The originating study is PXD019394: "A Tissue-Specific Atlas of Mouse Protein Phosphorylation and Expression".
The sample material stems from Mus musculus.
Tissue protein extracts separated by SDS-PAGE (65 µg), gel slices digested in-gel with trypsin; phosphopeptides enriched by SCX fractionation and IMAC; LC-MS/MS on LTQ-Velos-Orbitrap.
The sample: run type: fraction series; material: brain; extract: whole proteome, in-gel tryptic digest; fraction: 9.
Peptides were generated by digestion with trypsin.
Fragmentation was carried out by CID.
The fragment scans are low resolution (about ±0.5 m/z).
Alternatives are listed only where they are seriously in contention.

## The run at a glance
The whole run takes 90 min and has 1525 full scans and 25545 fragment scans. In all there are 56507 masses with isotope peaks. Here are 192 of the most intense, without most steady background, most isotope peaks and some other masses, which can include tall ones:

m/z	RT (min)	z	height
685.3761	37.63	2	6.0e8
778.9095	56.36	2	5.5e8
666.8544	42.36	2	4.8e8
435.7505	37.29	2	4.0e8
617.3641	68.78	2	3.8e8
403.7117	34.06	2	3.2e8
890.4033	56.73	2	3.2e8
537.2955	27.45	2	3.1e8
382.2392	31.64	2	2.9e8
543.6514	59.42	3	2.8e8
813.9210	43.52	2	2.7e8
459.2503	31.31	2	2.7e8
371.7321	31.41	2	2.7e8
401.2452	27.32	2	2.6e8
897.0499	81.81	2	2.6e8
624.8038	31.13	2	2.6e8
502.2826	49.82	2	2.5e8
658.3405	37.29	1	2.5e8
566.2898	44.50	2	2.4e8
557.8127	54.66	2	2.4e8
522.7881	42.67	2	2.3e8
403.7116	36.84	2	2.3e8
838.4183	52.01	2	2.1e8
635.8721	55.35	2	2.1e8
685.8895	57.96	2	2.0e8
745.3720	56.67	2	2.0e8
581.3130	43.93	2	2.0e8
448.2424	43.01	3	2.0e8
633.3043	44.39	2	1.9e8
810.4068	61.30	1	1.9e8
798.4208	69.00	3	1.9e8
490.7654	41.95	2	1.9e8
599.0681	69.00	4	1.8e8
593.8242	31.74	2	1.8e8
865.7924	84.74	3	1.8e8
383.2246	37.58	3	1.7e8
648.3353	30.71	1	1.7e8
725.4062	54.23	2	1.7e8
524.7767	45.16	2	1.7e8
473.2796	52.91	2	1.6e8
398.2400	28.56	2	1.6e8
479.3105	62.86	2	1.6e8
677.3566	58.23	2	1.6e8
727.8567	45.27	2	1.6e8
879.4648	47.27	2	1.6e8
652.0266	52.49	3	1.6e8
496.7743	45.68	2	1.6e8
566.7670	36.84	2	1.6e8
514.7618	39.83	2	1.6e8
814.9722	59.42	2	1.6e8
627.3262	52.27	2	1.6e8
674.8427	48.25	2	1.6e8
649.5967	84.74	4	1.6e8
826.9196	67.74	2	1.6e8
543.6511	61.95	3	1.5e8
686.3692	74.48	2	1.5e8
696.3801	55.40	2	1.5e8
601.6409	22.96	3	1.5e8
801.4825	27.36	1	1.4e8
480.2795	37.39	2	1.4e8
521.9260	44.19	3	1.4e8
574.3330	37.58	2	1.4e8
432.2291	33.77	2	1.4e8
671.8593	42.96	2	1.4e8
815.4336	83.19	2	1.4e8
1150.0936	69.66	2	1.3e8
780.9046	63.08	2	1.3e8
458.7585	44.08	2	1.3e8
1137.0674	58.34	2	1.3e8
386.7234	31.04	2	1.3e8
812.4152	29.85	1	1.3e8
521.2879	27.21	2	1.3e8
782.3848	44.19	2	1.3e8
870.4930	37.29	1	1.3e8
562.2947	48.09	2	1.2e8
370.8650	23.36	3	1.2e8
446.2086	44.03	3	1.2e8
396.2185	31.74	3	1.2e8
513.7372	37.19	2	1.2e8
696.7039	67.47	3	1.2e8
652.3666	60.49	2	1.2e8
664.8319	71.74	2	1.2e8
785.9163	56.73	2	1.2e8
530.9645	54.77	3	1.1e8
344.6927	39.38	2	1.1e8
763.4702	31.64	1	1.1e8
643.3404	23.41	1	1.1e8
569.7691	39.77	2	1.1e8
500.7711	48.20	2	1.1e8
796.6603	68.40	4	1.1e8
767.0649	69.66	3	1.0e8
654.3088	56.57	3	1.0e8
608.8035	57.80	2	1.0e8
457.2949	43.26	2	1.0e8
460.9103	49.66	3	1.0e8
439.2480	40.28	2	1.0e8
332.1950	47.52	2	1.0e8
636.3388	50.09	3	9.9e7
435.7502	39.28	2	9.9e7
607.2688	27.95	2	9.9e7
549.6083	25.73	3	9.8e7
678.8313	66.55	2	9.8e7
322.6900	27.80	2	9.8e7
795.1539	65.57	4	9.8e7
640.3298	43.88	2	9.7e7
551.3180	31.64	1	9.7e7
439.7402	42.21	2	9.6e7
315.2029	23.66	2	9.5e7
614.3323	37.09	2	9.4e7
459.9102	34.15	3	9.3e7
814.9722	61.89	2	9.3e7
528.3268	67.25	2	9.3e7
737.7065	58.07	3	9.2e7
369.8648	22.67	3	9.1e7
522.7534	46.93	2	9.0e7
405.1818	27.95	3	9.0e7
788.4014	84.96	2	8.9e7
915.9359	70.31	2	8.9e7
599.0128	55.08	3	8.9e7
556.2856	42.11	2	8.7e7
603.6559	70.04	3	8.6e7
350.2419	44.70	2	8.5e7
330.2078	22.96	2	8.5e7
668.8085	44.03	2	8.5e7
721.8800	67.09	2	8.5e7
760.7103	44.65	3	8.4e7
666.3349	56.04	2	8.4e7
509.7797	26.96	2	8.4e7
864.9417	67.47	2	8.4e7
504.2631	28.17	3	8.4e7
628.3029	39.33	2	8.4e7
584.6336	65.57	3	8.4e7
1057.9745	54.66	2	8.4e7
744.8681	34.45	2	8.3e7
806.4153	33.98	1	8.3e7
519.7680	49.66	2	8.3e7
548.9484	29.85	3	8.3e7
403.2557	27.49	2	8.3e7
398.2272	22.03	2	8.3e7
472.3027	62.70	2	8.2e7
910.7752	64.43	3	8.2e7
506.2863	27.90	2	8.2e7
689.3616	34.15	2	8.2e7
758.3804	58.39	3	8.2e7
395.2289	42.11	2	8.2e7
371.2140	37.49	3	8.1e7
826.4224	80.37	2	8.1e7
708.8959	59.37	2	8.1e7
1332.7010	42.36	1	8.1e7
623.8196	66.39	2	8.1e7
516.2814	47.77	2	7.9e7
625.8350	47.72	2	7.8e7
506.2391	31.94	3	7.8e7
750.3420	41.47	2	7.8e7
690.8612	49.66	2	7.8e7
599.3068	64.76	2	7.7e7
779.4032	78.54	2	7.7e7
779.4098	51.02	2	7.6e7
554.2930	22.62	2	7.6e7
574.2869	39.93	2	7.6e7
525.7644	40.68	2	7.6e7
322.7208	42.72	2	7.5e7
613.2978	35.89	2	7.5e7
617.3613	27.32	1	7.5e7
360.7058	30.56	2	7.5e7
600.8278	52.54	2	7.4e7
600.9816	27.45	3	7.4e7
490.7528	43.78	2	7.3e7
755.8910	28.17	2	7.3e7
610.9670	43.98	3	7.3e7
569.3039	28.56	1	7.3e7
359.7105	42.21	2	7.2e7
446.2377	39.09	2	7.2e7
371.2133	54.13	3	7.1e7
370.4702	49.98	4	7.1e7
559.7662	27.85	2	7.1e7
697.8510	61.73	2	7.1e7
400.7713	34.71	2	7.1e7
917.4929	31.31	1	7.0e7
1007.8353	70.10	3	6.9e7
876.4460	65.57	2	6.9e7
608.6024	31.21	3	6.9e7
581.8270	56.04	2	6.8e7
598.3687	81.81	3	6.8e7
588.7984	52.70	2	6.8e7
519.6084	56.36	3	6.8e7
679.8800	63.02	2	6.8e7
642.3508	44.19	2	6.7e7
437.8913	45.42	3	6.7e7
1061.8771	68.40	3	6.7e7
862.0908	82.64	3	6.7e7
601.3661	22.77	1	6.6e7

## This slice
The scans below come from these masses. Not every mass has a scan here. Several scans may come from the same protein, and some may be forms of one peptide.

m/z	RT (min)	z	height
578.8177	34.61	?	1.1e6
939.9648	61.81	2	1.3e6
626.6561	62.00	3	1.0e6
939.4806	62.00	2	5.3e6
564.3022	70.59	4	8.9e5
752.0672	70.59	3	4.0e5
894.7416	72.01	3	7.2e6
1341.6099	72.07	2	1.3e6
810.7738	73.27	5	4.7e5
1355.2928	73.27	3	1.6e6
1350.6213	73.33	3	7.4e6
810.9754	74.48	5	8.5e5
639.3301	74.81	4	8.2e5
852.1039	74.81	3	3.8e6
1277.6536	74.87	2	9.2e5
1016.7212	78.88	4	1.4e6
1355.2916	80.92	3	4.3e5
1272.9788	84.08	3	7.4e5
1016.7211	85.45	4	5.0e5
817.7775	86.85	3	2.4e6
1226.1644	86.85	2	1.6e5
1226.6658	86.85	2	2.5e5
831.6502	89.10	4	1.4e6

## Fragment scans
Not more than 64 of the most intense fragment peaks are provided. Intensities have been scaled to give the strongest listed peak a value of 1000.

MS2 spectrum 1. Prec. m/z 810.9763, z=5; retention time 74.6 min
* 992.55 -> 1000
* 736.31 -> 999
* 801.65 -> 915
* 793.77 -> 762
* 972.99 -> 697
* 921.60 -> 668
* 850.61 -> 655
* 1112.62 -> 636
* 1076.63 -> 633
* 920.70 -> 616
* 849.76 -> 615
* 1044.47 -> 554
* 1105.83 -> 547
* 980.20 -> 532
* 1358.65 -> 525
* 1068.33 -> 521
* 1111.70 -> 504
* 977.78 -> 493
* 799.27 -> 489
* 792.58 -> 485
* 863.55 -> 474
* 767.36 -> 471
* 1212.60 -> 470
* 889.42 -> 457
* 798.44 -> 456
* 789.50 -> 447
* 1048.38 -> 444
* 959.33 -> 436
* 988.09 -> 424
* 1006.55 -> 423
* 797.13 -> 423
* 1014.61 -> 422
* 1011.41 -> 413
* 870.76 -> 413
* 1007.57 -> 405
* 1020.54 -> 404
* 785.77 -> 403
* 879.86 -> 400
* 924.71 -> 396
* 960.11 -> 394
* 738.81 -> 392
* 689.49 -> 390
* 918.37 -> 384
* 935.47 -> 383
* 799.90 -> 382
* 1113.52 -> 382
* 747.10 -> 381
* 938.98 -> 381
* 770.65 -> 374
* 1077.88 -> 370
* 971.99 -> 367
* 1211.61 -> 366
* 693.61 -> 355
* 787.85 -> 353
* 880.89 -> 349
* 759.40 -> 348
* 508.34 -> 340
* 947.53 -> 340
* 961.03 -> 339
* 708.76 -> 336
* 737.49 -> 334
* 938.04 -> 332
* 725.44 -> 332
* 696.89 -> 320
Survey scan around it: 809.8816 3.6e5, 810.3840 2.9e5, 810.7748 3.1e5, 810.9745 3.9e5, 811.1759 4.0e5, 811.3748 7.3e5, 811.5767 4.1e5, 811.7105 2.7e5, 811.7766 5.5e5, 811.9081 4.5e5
Fragment ions: 508.34 -> y4 | 737.49 -> y6 +ND | 850.61 -> y7 +L | 921.60 -> y8 +A | 1076.63 -> b10 | 1112.62 -> b20++
Putative peptide: GILGYTEDQVVSC[Carbamidomethyl]DFNSNSHSSTFDAGAGIALNDN[Deamidated]FVK
Estimated probability: 0.20
Alternative assignments: GILGYTEDQVVSC[Carbamidomethyl]DFNSNSHSSTFDAGAGIALNDNFVK via the M+1 peak (prob. 0.20); other (prob. 0.60)

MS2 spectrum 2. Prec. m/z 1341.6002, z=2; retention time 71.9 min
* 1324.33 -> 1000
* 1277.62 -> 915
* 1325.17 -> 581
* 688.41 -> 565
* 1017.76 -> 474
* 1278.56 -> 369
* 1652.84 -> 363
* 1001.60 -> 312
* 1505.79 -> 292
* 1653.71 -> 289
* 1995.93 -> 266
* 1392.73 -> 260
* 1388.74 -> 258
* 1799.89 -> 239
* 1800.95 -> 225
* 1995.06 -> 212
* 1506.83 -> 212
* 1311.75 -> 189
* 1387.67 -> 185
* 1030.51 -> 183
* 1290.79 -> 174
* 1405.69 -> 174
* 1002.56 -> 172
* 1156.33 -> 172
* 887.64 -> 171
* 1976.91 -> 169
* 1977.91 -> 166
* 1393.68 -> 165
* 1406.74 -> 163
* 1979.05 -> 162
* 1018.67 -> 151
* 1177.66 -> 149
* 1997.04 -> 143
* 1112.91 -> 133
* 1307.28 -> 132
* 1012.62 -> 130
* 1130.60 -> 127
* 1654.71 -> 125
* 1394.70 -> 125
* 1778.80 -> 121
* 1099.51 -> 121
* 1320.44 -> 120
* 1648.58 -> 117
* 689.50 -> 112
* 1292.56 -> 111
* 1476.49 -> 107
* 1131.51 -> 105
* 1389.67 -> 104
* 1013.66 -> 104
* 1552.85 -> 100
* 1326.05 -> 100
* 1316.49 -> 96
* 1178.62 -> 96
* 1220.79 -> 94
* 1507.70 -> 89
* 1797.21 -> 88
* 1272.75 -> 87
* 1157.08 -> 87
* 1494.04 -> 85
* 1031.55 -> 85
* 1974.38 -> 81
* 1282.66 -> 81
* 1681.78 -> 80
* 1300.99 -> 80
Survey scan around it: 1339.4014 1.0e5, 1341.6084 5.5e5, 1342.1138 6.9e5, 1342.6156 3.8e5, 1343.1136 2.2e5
Fragment ions: 688.41 -> y6 | 887.64 -> y8 +AQ | 1001.60 -> y9 +N | 1130.60 -> y10 +E | 1277.62 -> y11 +F | 1392.73 -> y12 +D | 1505.79 -> y13 +L | 1652.84 -> y14 +F | 1799.89 -> y15 +F | 1017.76 -> y17++ +PH | 1156.33 -> y19++ +NY | 1220.79 -> y20++ +E | 1030.51 -> b8 | 1177.66 -> b9 +F | 1290.79 -> b10 +L | 1405.69 -> b11 +D | 1552.85 -> b12 +F | 1681.78 -> b13 +E | 1995.06 -> b16 +NAQ | 1012.62 -> b8-H2O | 1272.75 -> b10-H2O | 1387.67 -> b11-H2O | 1388.74 -> b11-NH3 | 1778.80 -> b14-NH3 | 1976.91 -> b16-H2O | 689.50 -> y6 isotope | 1013.66 -> b8-H2O isotope | 1031.55 -> b8 isotope | 1131.51 -> y10 isotope | 1178.62 -> b9 isotope | 1278.56 -> y11 isotope | 1389.67 -> b11-NH3 isotope | 1393.68 -> y12 isotope | 1406.74 -> b11 isotope | 1506.83 -> y13 isotope | 1653.71 -> y14 isotope | 1800.95 -> y15 isotope | 1995.93 -> b16 isotope
Putative peptide: EIENYPHFFLDFENAQPTEGER
Estimated probability: 0.90

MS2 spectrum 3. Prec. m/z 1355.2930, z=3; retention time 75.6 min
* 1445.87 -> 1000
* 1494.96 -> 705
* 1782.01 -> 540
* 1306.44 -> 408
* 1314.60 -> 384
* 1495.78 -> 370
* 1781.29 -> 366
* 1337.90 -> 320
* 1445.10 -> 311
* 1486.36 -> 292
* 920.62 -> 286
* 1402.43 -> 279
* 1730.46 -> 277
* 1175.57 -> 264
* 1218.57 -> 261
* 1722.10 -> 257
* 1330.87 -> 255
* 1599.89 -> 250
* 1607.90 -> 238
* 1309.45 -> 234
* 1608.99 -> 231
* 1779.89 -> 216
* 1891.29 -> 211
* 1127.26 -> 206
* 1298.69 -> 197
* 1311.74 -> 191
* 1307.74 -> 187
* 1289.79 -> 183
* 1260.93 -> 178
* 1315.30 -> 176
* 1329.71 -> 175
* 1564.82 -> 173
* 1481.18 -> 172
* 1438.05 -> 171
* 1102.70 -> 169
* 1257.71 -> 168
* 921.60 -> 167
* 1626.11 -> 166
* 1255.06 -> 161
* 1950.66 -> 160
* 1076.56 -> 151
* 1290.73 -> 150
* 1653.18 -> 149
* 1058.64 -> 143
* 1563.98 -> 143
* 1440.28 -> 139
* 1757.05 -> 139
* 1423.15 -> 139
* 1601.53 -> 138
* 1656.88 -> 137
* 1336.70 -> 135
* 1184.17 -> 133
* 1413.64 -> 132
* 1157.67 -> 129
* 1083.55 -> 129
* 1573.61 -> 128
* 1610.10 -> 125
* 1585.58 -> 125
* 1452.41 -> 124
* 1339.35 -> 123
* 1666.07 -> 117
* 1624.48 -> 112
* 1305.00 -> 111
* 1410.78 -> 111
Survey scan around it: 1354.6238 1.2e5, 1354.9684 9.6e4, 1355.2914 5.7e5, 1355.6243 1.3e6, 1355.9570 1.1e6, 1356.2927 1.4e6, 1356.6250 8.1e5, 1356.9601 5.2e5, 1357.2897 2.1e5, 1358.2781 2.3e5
Fragment ions: nothing assigned
Putative peptide: unknown

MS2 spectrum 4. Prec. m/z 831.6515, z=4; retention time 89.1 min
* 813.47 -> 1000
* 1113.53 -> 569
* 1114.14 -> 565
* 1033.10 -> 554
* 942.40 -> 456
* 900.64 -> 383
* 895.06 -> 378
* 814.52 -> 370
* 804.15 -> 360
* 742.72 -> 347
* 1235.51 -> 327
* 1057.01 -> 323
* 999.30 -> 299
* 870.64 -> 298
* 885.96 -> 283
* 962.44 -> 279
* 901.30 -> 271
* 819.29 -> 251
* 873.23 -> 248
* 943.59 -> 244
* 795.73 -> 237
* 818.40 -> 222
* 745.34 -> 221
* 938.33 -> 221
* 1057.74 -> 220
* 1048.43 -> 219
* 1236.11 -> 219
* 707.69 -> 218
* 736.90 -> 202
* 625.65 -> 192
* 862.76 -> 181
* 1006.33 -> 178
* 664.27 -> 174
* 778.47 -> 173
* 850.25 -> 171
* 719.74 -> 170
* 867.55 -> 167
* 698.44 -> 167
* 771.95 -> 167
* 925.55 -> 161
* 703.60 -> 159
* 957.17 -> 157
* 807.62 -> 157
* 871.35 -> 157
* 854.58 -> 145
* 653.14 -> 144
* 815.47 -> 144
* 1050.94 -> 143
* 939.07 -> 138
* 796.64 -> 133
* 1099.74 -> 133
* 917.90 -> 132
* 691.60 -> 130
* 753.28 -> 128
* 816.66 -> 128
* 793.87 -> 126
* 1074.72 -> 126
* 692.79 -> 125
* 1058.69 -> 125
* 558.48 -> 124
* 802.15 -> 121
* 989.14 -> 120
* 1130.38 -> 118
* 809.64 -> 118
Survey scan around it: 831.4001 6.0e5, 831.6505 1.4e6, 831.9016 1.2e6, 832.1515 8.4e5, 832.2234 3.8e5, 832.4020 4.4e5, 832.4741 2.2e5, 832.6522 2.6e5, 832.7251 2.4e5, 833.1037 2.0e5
Fragment ions: 804.15 -> y13++ | 942.40 -> y15++ +NY | 999.30 -> y16++ +L | 742.72 -> y18+++ +ID | 1235.51 -> y20++ +PF | 854.58 -> b8
Putative peptide: VEIVAINDPFIDLNYMVYMFQYDSTHGK via the M+1 peak
Estimated probability: 0.25
Alternative assignments: VEIVAINDPFIDLNYMVYMFQ[Deamidated]YDSTHGK (prob. 0.20); VEIVAINDPFIDLN[Deamidated]YMVYMFQYDSTHGK (prob. 0.10); other (prob. 0.45)

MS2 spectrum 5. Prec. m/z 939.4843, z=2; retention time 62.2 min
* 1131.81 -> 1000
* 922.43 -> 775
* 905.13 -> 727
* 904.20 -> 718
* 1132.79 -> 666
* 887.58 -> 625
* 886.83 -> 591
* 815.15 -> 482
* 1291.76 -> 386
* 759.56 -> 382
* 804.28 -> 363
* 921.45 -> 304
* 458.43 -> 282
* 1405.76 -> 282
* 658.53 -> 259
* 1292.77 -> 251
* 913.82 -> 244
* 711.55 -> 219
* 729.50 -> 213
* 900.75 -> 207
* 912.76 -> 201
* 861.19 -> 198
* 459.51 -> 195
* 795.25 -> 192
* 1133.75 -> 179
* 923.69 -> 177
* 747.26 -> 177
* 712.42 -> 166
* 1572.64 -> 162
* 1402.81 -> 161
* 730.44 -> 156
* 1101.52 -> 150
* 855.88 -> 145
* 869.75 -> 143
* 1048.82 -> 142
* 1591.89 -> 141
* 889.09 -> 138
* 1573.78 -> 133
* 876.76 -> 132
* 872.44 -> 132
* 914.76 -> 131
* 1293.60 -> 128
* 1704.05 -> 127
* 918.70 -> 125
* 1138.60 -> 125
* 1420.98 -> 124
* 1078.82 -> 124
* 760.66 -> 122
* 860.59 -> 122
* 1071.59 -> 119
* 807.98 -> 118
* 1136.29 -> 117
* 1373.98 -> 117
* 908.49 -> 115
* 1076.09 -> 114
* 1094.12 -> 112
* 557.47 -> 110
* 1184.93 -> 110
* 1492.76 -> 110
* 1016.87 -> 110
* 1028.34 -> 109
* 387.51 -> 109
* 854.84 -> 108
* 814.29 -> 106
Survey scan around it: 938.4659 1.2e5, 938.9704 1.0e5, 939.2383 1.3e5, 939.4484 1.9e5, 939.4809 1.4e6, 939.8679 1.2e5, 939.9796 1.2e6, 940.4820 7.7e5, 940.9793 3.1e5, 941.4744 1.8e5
Fragment ions: 458.43 -> y4 | 557.47 -> y5 +V | 658.53 -> y6 +T | 759.56 -> y7 +T | 887.58 -> y8 +Q | 1131.81 -> y10 +PF | 1291.76 -> y11 +C[Carbamidomethyl] | 1405.76 -> y12 +N | 1492.76 -> y13 +S | 804.28 -> y15++ +GG | 860.59 -> y16++ +L | 1704.05 -> b17 | 1101.52 -> b11-H2O | 1402.81 -> b14-H2O | 747.26 -> b8 or y13++ | 760.66 -> y7 isotope | 1132.79 -> y10 isotope | 1292.77 -> y11 isotope
Putative peptide: GTLGGSNC[Carbamidomethyl]PFQTTVAVLR
Estimated probability: 0.99

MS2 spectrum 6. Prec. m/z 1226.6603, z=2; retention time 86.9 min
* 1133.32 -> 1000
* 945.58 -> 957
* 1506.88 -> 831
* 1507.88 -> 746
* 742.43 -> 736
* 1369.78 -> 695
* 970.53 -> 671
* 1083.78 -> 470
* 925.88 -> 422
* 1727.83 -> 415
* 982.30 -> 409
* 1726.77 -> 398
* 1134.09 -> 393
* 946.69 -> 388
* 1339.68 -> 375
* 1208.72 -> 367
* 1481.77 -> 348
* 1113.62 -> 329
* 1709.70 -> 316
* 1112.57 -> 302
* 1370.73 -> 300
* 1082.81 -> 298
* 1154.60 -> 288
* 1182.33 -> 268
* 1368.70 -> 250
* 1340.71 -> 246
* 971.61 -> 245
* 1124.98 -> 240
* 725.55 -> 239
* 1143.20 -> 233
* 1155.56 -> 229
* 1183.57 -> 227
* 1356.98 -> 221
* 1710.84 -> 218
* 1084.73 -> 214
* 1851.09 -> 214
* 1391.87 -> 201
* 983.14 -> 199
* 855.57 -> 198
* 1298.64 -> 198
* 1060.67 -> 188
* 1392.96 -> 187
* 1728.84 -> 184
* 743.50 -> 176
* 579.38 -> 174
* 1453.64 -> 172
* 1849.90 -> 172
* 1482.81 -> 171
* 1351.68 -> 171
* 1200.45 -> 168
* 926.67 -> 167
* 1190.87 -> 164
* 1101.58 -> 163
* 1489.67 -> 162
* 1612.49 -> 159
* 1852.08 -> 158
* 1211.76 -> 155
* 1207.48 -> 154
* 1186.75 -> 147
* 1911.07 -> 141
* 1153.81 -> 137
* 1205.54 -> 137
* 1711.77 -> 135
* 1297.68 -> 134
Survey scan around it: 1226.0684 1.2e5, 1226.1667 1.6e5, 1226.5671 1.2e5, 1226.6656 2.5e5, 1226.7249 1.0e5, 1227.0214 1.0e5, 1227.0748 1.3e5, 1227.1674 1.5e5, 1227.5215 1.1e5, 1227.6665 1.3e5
Fragment ions: 1060.67 -> y10 | 1369.78 -> y13 +PLV | 1506.88 -> y14 +H | 1849.90 -> y17 +PVF | 925.88 -> y17++ | 982.30 -> y18++ +I | 1082.81 -> b9 | 1391.87 -> b12 +PLV | 1351.68 -> y13-H2O | 945.58 -> y9 or b8 | 1370.73 -> y13 isotope | 1392.96 -> b12 isotope | 1507.88 -> y14 isotope | 1851.09 -> y17 isotope
Putative peptide: LLFDIPVFHPLVDPTSGELDVK via the M+1 peak
Estimated probability: 0.85
Alternative assignments: other (prob. 0.15)

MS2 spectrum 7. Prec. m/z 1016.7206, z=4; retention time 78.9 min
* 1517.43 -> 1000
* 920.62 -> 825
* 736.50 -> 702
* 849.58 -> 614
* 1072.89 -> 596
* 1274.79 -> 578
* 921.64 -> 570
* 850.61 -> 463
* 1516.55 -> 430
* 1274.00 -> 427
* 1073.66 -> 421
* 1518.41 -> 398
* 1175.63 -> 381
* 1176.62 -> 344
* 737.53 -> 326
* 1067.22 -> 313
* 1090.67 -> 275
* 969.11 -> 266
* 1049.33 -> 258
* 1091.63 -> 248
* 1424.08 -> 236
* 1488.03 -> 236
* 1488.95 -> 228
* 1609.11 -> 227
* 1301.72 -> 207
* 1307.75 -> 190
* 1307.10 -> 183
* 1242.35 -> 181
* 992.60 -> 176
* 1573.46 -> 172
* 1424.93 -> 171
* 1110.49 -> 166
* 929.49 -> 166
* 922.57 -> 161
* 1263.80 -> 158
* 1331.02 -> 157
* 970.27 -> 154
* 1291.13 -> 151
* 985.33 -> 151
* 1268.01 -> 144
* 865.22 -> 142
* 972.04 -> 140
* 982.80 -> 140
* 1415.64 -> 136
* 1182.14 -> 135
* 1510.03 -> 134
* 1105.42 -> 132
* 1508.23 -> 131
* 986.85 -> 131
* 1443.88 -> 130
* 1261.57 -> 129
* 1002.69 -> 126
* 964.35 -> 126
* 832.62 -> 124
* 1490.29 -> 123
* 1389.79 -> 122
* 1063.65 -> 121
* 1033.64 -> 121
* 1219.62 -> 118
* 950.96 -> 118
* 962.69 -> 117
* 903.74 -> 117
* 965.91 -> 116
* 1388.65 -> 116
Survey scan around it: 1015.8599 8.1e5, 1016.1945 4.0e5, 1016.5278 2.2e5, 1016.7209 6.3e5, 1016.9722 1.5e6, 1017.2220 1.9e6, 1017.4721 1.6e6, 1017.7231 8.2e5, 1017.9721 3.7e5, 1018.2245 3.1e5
Fragment ions: nothing assigned
Putative peptide: unidentified

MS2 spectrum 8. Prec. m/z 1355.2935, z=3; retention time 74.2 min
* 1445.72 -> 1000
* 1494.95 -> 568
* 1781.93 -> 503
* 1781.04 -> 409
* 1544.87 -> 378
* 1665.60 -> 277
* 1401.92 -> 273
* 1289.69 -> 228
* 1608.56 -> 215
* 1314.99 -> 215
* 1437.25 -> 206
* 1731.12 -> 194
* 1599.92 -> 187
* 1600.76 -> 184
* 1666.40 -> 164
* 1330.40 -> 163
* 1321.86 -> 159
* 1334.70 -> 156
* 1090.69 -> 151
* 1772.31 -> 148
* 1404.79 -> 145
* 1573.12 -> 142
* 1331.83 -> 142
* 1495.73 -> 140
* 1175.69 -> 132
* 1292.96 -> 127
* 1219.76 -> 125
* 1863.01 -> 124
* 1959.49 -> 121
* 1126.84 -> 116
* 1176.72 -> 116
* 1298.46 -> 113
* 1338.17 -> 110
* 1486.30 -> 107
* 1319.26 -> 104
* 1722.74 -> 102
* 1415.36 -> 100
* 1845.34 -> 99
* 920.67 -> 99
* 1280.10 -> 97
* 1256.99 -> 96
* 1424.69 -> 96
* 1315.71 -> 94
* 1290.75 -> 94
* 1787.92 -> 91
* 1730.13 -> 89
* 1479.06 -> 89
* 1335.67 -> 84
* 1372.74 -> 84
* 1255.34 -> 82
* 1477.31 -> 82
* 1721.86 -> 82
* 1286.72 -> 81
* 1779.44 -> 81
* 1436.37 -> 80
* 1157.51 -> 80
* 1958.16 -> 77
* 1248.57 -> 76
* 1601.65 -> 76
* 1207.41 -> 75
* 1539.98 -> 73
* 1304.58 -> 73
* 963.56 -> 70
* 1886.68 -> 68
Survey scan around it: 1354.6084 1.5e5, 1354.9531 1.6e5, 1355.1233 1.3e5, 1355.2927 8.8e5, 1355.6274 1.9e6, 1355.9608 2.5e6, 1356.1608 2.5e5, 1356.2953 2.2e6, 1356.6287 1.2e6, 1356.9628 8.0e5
Fragment ions: 920.67 -> y8 | 1090.69 -> y10 +GI | 1289.69 -> y13 +AGA | 1404.79 -> y14 +D | 1126.84 -> y22++ | 1314.99 -> y25++ +DFN | 1401.92 -> y26++ +C[Propionamide] | 1494.95 -> y28++ +VS | 1781.04 -> y33++ | 1175.69 -> b11 | 1573.12 -> b30++ | 1779.44 -> b34++ | 1959.49 -> b37++ +NFV | 1157.51 -> b11-H2O | 1321.86 -> b24-H2O++ | 1256.99 -> b23++ or y24++ | 1608.56 -> y30++ or b31++ | 1176.72 -> b11 isotope | 1290.75 -> y13 isotope
Putative peptide: GILGYTEDQVVSC[Propionamide]DFNSNSHSSTFDAGAGIALNDNFVK
Estimated probability: 0.35
Alternative assignments: other (prob. 0.65)

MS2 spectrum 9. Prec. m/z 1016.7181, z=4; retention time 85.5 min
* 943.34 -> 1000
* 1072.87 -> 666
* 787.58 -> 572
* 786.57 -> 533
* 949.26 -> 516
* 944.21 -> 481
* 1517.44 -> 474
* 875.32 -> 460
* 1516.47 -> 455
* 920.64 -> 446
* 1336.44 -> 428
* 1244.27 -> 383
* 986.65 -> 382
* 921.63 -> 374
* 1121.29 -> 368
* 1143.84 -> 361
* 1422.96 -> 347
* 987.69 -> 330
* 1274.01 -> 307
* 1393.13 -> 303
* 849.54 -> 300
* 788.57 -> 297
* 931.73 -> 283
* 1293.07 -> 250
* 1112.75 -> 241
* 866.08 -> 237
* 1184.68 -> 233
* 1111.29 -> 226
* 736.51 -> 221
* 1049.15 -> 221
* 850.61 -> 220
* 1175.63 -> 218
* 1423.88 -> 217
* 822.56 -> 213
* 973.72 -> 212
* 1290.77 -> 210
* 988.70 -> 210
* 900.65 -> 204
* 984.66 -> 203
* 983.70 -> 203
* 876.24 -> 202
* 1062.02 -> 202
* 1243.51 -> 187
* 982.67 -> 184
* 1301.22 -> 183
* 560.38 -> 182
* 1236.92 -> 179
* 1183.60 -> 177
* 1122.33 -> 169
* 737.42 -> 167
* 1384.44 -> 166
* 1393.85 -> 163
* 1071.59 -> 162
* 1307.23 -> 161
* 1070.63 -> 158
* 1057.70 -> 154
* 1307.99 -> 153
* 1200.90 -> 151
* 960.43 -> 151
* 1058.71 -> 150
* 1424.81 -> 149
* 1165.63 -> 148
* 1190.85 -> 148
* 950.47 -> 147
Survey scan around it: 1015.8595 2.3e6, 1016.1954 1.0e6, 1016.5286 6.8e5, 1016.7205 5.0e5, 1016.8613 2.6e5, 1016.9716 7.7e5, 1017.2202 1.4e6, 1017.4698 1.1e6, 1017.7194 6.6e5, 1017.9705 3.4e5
Fragment ions: nothing assigned
Putative peptide: no confident match

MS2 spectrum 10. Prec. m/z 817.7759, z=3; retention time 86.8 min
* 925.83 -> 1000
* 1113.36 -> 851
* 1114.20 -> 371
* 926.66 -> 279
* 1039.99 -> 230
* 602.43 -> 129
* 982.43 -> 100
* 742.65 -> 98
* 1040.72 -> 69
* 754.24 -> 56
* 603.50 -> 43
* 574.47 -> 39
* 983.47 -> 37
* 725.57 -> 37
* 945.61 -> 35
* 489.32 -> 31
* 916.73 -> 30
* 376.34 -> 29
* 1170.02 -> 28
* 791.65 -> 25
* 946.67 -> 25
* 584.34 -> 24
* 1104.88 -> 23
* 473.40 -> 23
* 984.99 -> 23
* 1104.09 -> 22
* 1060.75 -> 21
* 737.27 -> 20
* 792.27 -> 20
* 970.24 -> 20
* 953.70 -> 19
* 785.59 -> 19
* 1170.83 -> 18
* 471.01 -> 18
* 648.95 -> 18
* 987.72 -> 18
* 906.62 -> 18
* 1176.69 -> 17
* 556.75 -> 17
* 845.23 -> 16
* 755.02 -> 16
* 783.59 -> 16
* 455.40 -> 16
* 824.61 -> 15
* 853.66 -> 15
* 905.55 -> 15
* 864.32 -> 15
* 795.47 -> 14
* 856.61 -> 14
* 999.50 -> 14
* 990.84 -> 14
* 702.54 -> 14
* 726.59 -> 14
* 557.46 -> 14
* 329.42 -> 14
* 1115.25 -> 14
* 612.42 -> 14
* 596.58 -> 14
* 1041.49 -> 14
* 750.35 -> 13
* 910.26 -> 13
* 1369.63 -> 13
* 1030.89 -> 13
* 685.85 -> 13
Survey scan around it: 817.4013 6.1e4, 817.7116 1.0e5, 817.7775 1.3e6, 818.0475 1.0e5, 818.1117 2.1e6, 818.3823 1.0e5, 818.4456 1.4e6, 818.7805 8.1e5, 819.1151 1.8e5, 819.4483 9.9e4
Fragment ions: 1060.75 -> y10 | 925.83 -> y17++ | 982.43 -> y18++ +I | 1039.99 -> y19++ +D | 1113.36 -> y20++ +F | 742.65 -> y20+++ | 1170.02 -> y21++ +L | 489.32 -> b4 | 602.43 -> b5 +I | 584.34 -> b5-H2O | 574.47 -> a5
Putative peptide: LLFDIPVFHPLVDPTSGELDVK
Estimated probability: 0.90

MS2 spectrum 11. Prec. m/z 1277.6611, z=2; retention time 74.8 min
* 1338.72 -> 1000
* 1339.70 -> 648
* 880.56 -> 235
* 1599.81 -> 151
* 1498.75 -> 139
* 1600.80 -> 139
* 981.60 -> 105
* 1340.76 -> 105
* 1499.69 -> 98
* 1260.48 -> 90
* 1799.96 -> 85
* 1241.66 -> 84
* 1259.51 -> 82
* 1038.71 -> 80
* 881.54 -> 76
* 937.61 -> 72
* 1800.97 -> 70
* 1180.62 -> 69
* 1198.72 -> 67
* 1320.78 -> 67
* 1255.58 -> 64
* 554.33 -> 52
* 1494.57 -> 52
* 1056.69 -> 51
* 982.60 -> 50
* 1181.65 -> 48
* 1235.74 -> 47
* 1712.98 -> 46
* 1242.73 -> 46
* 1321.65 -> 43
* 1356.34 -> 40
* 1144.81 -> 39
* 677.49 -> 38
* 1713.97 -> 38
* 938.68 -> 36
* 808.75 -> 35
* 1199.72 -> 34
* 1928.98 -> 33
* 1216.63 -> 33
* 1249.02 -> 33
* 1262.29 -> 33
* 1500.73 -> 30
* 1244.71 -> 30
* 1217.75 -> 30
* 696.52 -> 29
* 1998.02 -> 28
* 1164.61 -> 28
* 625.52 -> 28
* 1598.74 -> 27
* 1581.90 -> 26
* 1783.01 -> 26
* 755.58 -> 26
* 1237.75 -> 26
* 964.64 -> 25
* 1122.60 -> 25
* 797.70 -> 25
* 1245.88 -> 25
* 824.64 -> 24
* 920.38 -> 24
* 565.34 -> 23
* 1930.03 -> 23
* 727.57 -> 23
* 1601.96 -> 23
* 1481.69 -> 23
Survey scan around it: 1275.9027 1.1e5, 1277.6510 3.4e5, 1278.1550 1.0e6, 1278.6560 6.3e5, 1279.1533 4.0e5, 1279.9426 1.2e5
Fragment ions: 554.33 -> y4 | 880.56 -> y7 +PTQ | 981.60 -> y8 +T | 1241.66 -> y10 +PY | 1338.72 -> y11 +P | 1498.75 -> y12 +C[Carbamidomethyl] | 1599.81 -> y13 +T | 1712.98 -> y14 +L | 1799.96 -> y15 +S | 1928.98 -> y16 +E | 755.58 -> b7 | 1056.69 -> b10 +SLT | 1216.63 -> b11 +C[Carbamidomethyl] | 1320.78 -> y11-H2O | 1481.69 -> y12-NH3 | 1581.90 -> y13-H2O | 824.64 -> b8-H2O | 937.61 -> b9-H2O | 1038.71 -> b10-H2O | 1198.72 -> b11-H2O | 727.57 -> a7 | 881.54 -> y7 isotope | 982.60 -> y8 isotope | 1217.75 -> b11 isotope | 1242.73 -> y10 isotope | 1339.70 -> y11 isotope | 1499.69 -> y12 isotope | 1600.80 -> y13 isotope | 1713.97 -> y14 isotope | 1800.97 -> y15 isotope | 1930.03 -> y16 isotope
Putative peptide: ALQSLLESLTC[Carbamidomethyl]PPYTPTQHLER
Estimated probability: 0.90

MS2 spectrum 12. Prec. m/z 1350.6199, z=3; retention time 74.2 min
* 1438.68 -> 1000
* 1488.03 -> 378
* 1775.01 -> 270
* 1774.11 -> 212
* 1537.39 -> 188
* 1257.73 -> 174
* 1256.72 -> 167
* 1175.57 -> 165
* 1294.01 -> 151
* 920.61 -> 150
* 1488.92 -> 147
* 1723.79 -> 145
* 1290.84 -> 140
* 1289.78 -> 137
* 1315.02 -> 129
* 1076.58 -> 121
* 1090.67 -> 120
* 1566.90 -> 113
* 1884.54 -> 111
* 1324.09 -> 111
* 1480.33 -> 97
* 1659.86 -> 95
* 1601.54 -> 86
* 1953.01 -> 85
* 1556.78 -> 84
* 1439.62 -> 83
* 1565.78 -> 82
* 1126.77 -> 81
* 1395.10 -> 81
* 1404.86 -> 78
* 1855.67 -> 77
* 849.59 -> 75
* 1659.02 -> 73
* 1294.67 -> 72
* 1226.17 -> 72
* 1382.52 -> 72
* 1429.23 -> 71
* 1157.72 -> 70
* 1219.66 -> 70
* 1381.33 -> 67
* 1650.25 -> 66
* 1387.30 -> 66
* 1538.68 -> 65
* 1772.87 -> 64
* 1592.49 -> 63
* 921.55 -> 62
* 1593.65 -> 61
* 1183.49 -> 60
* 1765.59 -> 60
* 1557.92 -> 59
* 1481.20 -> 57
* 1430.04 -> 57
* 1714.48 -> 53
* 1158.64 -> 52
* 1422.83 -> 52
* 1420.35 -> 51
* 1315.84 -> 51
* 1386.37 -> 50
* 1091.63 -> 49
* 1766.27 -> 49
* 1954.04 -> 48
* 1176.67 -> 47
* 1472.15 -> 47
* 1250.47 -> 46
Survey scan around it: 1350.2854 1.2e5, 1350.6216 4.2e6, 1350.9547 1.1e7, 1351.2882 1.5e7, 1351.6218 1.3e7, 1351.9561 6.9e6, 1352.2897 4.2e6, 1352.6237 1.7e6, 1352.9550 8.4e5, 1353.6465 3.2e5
Fragment ions: 920.61 -> y8 | 1090.67 -> y10 +GI | 1289.78 -> y13 +AGA | 1404.86 -> y14 +D | 1126.77 -> y22++ | 1395.10 -> y26++ | 1488.03 -> y28++ +VS | 1537.39 -> y29++ +V | 1659.02 -> y31++ +DQ | 1774.11 -> y33++ +TE | 1855.67 -> y34++ +Y | 1294.01 -> y36+++ +LG | 1076.58 -> b10 | 1175.57 -> b11 +V | 1422.83 -> b13 +SC[Carbamidomethyl] | 1381.33 -> b25++ | 1565.78 -> b30++ | 1429.23 -> y27-H2O++ | 1157.72 -> b11-H2O | 1556.78 -> b30-H2O++ | 1315.02 -> y25++ or b24-H2O++ | 1601.54 -> y30++ or b31++ | 921.55 -> y8 isotope | 1091.63 -> y10 isotope | 1176.67 -> b11 isotope | 1290.84 -> y13 isotope
Putative peptide: GILGYTEDQVVSC[Carbamidomethyl]DFNSNSHSSTFDAGAGIALNDNFVK
Estimated probability: 0.90

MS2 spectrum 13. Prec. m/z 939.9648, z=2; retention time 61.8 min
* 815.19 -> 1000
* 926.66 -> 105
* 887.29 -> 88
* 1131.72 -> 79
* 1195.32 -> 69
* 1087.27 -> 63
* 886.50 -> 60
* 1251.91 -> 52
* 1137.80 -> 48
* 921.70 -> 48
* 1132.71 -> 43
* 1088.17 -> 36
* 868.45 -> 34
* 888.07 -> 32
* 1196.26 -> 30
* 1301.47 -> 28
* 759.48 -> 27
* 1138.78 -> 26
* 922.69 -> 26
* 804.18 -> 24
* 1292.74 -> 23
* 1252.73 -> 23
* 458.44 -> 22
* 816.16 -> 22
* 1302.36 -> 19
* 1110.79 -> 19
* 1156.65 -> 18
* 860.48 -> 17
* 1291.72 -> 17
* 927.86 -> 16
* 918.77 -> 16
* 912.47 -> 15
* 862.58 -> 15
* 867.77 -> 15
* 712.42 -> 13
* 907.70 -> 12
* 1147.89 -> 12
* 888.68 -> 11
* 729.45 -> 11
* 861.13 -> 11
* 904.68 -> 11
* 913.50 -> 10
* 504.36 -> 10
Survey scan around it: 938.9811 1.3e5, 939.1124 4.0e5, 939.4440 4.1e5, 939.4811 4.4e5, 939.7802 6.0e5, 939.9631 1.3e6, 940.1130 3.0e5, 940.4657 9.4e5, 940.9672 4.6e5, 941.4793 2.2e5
Fragment ions: 458.44 -> y4 | 759.48 -> y7 +TTV | 887.29 -> y8 +Q | 1131.72 -> y10 +PF | 804.18 -> y15++ | 1132.71 -> y10 isotope
Putative peptide: GTLGGSNC[Carbamidomethyl]PFQTTVAVLR via the M+1 peak
Estimated probability: 0.25
Alternative assignments: GTLGGSNC[Carbamidomethyl]PFQ[Deamidated]TTVAVLR (prob. 0.25); GTLGGSN[Deamidated]C[Carbamidomethyl]PFQTTVAVLR (prob. 0.20); other (prob. 0.30)

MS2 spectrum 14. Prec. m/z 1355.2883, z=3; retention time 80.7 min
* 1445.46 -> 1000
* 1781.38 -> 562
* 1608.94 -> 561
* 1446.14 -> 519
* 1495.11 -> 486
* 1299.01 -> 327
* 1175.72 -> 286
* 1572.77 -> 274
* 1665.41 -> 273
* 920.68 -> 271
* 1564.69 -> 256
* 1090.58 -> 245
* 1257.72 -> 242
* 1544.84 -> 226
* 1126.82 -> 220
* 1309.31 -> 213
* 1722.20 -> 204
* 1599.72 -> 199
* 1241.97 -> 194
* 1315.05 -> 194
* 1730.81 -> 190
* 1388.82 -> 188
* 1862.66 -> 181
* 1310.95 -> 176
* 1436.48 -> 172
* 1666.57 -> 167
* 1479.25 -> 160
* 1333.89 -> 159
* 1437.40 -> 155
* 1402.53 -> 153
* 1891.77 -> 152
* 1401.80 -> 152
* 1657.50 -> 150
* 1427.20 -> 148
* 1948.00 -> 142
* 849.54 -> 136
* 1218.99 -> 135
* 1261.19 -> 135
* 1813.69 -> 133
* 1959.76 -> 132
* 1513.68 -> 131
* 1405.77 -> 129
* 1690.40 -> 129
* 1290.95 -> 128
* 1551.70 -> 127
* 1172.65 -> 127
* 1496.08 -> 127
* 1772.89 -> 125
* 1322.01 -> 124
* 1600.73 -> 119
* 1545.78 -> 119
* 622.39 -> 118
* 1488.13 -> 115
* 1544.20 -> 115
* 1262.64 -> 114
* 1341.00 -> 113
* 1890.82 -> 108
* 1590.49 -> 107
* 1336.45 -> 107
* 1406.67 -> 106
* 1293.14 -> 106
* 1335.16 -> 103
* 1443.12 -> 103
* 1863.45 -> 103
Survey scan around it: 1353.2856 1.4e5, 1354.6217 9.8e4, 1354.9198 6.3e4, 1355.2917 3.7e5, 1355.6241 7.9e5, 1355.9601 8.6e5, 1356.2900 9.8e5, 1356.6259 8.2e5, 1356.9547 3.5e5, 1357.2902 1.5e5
Fragment ions: 622.39 -> y5 | 920.68 -> y8 +ALN | 1090.58 -> y10 +GI | 1126.82 -> y22++ | 1315.05 -> y25++ +DFN | 1401.80 -> y26++ +C[Propionamide] | 1445.46 -> y27++ +S | 1495.11 -> y28++ +V | 1544.20 -> y29++ +V | 1862.66 -> y34++ | 1890.82 -> y35++ +G | 1261.19 -> y35+++ | 1299.01 -> y36+++ +L | 1336.45 -> y37+++ +I | 1175.72 -> b11 | 1262.64 -> b12 +S | 1488.13 -> b28++ | 1572.77 -> b30++ +GI | 1959.76 -> b37++ | 1443.12 -> b27-H2O++ | 849.54 -> y7 or b8 | 1551.70 -> b14 or y15
Putative peptide: GILGYTEDQVVSC[Propionamide]DFNSNSHSSTFDAGAGIALNDNFVK
Estimated probability: 0.35
Alternative assignments: other (prob. 0.65)

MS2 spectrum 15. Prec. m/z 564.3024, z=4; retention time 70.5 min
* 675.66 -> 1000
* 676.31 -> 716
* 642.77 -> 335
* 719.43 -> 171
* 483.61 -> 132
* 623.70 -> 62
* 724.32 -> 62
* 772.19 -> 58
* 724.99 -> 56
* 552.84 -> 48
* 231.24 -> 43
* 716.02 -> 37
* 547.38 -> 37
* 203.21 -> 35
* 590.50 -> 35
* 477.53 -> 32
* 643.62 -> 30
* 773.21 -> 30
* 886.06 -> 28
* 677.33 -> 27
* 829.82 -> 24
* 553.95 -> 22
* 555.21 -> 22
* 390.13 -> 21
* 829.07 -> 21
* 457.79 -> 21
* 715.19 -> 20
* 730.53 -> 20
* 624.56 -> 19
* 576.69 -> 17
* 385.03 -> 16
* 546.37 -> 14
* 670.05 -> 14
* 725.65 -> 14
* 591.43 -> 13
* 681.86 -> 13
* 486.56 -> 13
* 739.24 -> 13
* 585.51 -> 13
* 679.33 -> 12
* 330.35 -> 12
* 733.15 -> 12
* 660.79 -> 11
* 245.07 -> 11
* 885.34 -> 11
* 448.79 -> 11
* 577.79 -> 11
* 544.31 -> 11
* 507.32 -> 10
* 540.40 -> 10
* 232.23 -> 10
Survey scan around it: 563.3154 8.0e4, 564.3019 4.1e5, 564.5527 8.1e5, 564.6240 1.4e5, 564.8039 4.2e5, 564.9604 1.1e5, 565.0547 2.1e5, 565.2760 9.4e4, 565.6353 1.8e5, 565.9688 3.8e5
Fragment ions: 772.19 -> y13++ | 642.77 -> y17+++ | 675.66 -> y18+++ +V | 719.43 -> y19+++ +M | 231.24 -> b2 +VM | 203.21 -> a2
Putative peptide: VMVGVIILYDHVHPVGAFC[Carbamidomethyl]K
Estimated probability: 0.99

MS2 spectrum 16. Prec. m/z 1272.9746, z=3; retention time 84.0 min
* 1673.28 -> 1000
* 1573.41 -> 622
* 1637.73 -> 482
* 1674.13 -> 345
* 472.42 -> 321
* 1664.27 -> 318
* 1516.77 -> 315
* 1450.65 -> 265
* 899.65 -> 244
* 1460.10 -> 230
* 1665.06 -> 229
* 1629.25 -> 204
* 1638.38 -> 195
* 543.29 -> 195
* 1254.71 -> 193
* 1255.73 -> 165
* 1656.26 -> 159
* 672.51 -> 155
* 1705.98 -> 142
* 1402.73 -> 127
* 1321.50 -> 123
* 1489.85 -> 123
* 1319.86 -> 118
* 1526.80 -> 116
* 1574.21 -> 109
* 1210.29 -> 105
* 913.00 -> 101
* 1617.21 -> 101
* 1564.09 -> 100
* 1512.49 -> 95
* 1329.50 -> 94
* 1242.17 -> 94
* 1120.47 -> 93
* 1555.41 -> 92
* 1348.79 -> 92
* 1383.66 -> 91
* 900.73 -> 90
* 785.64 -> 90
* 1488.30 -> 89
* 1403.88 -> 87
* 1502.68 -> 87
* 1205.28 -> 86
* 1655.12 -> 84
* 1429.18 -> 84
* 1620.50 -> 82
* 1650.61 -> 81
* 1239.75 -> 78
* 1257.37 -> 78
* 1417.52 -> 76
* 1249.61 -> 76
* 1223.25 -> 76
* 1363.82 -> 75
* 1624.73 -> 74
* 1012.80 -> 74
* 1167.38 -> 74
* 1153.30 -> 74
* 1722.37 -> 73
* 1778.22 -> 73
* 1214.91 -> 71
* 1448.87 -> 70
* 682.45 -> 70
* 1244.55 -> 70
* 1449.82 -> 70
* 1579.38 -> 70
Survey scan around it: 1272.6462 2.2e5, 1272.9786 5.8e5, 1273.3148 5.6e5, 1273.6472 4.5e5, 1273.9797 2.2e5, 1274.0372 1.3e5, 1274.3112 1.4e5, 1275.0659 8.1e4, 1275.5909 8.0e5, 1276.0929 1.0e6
Fragment ions: nothing assigned
Putative peptide: unidentified

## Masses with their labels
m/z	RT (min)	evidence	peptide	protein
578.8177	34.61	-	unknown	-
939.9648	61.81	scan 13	GTLGGSNC[Carbamidomethyl]PFQTTVAVLR via the M+1 peak (only a guess)	Hmox2, if the peptide is right
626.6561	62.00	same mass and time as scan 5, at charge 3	GTLGGSNC[Carbamidomethyl]PFQTTVAVLR	Hmox2
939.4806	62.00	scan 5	GTLGGSNC[Carbamidomethyl]PFQTTVAVLR	Hmox2
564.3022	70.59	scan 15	VMVGVIILYDHVHPVGAFC[Carbamidomethyl]K	Cyria
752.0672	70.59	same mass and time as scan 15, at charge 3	VMVGVIILYDHVHPVGAFC[Carbamidomethyl]K	Cyria
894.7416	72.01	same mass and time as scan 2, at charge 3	EIENYPHFFLDFENAQPTEGER	Cyria
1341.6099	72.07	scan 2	EIENYPHFFLDFENAQPTEGER	Cyria
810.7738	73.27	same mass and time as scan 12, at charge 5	GILGYTEDQVVSC[Carbamidomethyl]DFNSNSHSSTFDAGAGIALNDNFVK	Gapdh
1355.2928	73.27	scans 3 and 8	GILGYTEDQVVSC[Propionamide]DFNSNSHSSTFDAGAGIALNDNFVK (only a guess)	Gapdh, if the peptide is right
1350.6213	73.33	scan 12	GILGYTEDQVVSC[Carbamidomethyl]DFNSNSHSSTFDAGAGIALNDNFVK	Gapdh
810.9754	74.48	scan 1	GILGYTEDQVVSC[Carbamidomethyl]DFNSNSHSSTFDAGAGIALNDN[Deamidated]FVK (only a guess)	Gapdh, if the peptide is right
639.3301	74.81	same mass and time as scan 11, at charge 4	ALQSLLESLTC[Carbamidomethyl]PPYTPTQHLER	Cyria
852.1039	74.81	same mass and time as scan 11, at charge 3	ALQSLLESLTC[Carbamidomethyl]PPYTPTQHLER	Cyria
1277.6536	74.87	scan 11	ALQSLLESLTC[Carbamidomethyl]PPYTPTQHLER	Cyria
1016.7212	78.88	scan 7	unknown	-
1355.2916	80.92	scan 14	GILGYTEDQVVSC[Propionamide]DFNSNSHSSTFDAGAGIALNDNFVK (only a guess)	Gapdh, if the peptide is right
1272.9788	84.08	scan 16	unknown	-
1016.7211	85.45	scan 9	unknown	-
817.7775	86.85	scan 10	LLFDIPVFHPLVDPTSGELDVK	Aktip
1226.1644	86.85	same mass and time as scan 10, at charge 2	LLFDIPVFHPLVDPTSGELDVK	Aktip
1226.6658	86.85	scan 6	LLFDIPVFHPLVDPTSGELDVK via the M+1 peak	Aktip
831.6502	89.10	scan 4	VEIVAINDPFIDLNYMVYMFQYDSTHGK via the M+1 peak (only a guess)	Gapdh, if the peptide is right

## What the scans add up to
- Scans 2, 11 and 15: 3 peptides of CYFIP-related Rac1 interactor A (Cyria, Q8BHZ0). These scans cover residues 11-32, 102-123 and 255-274 of its 323 residues.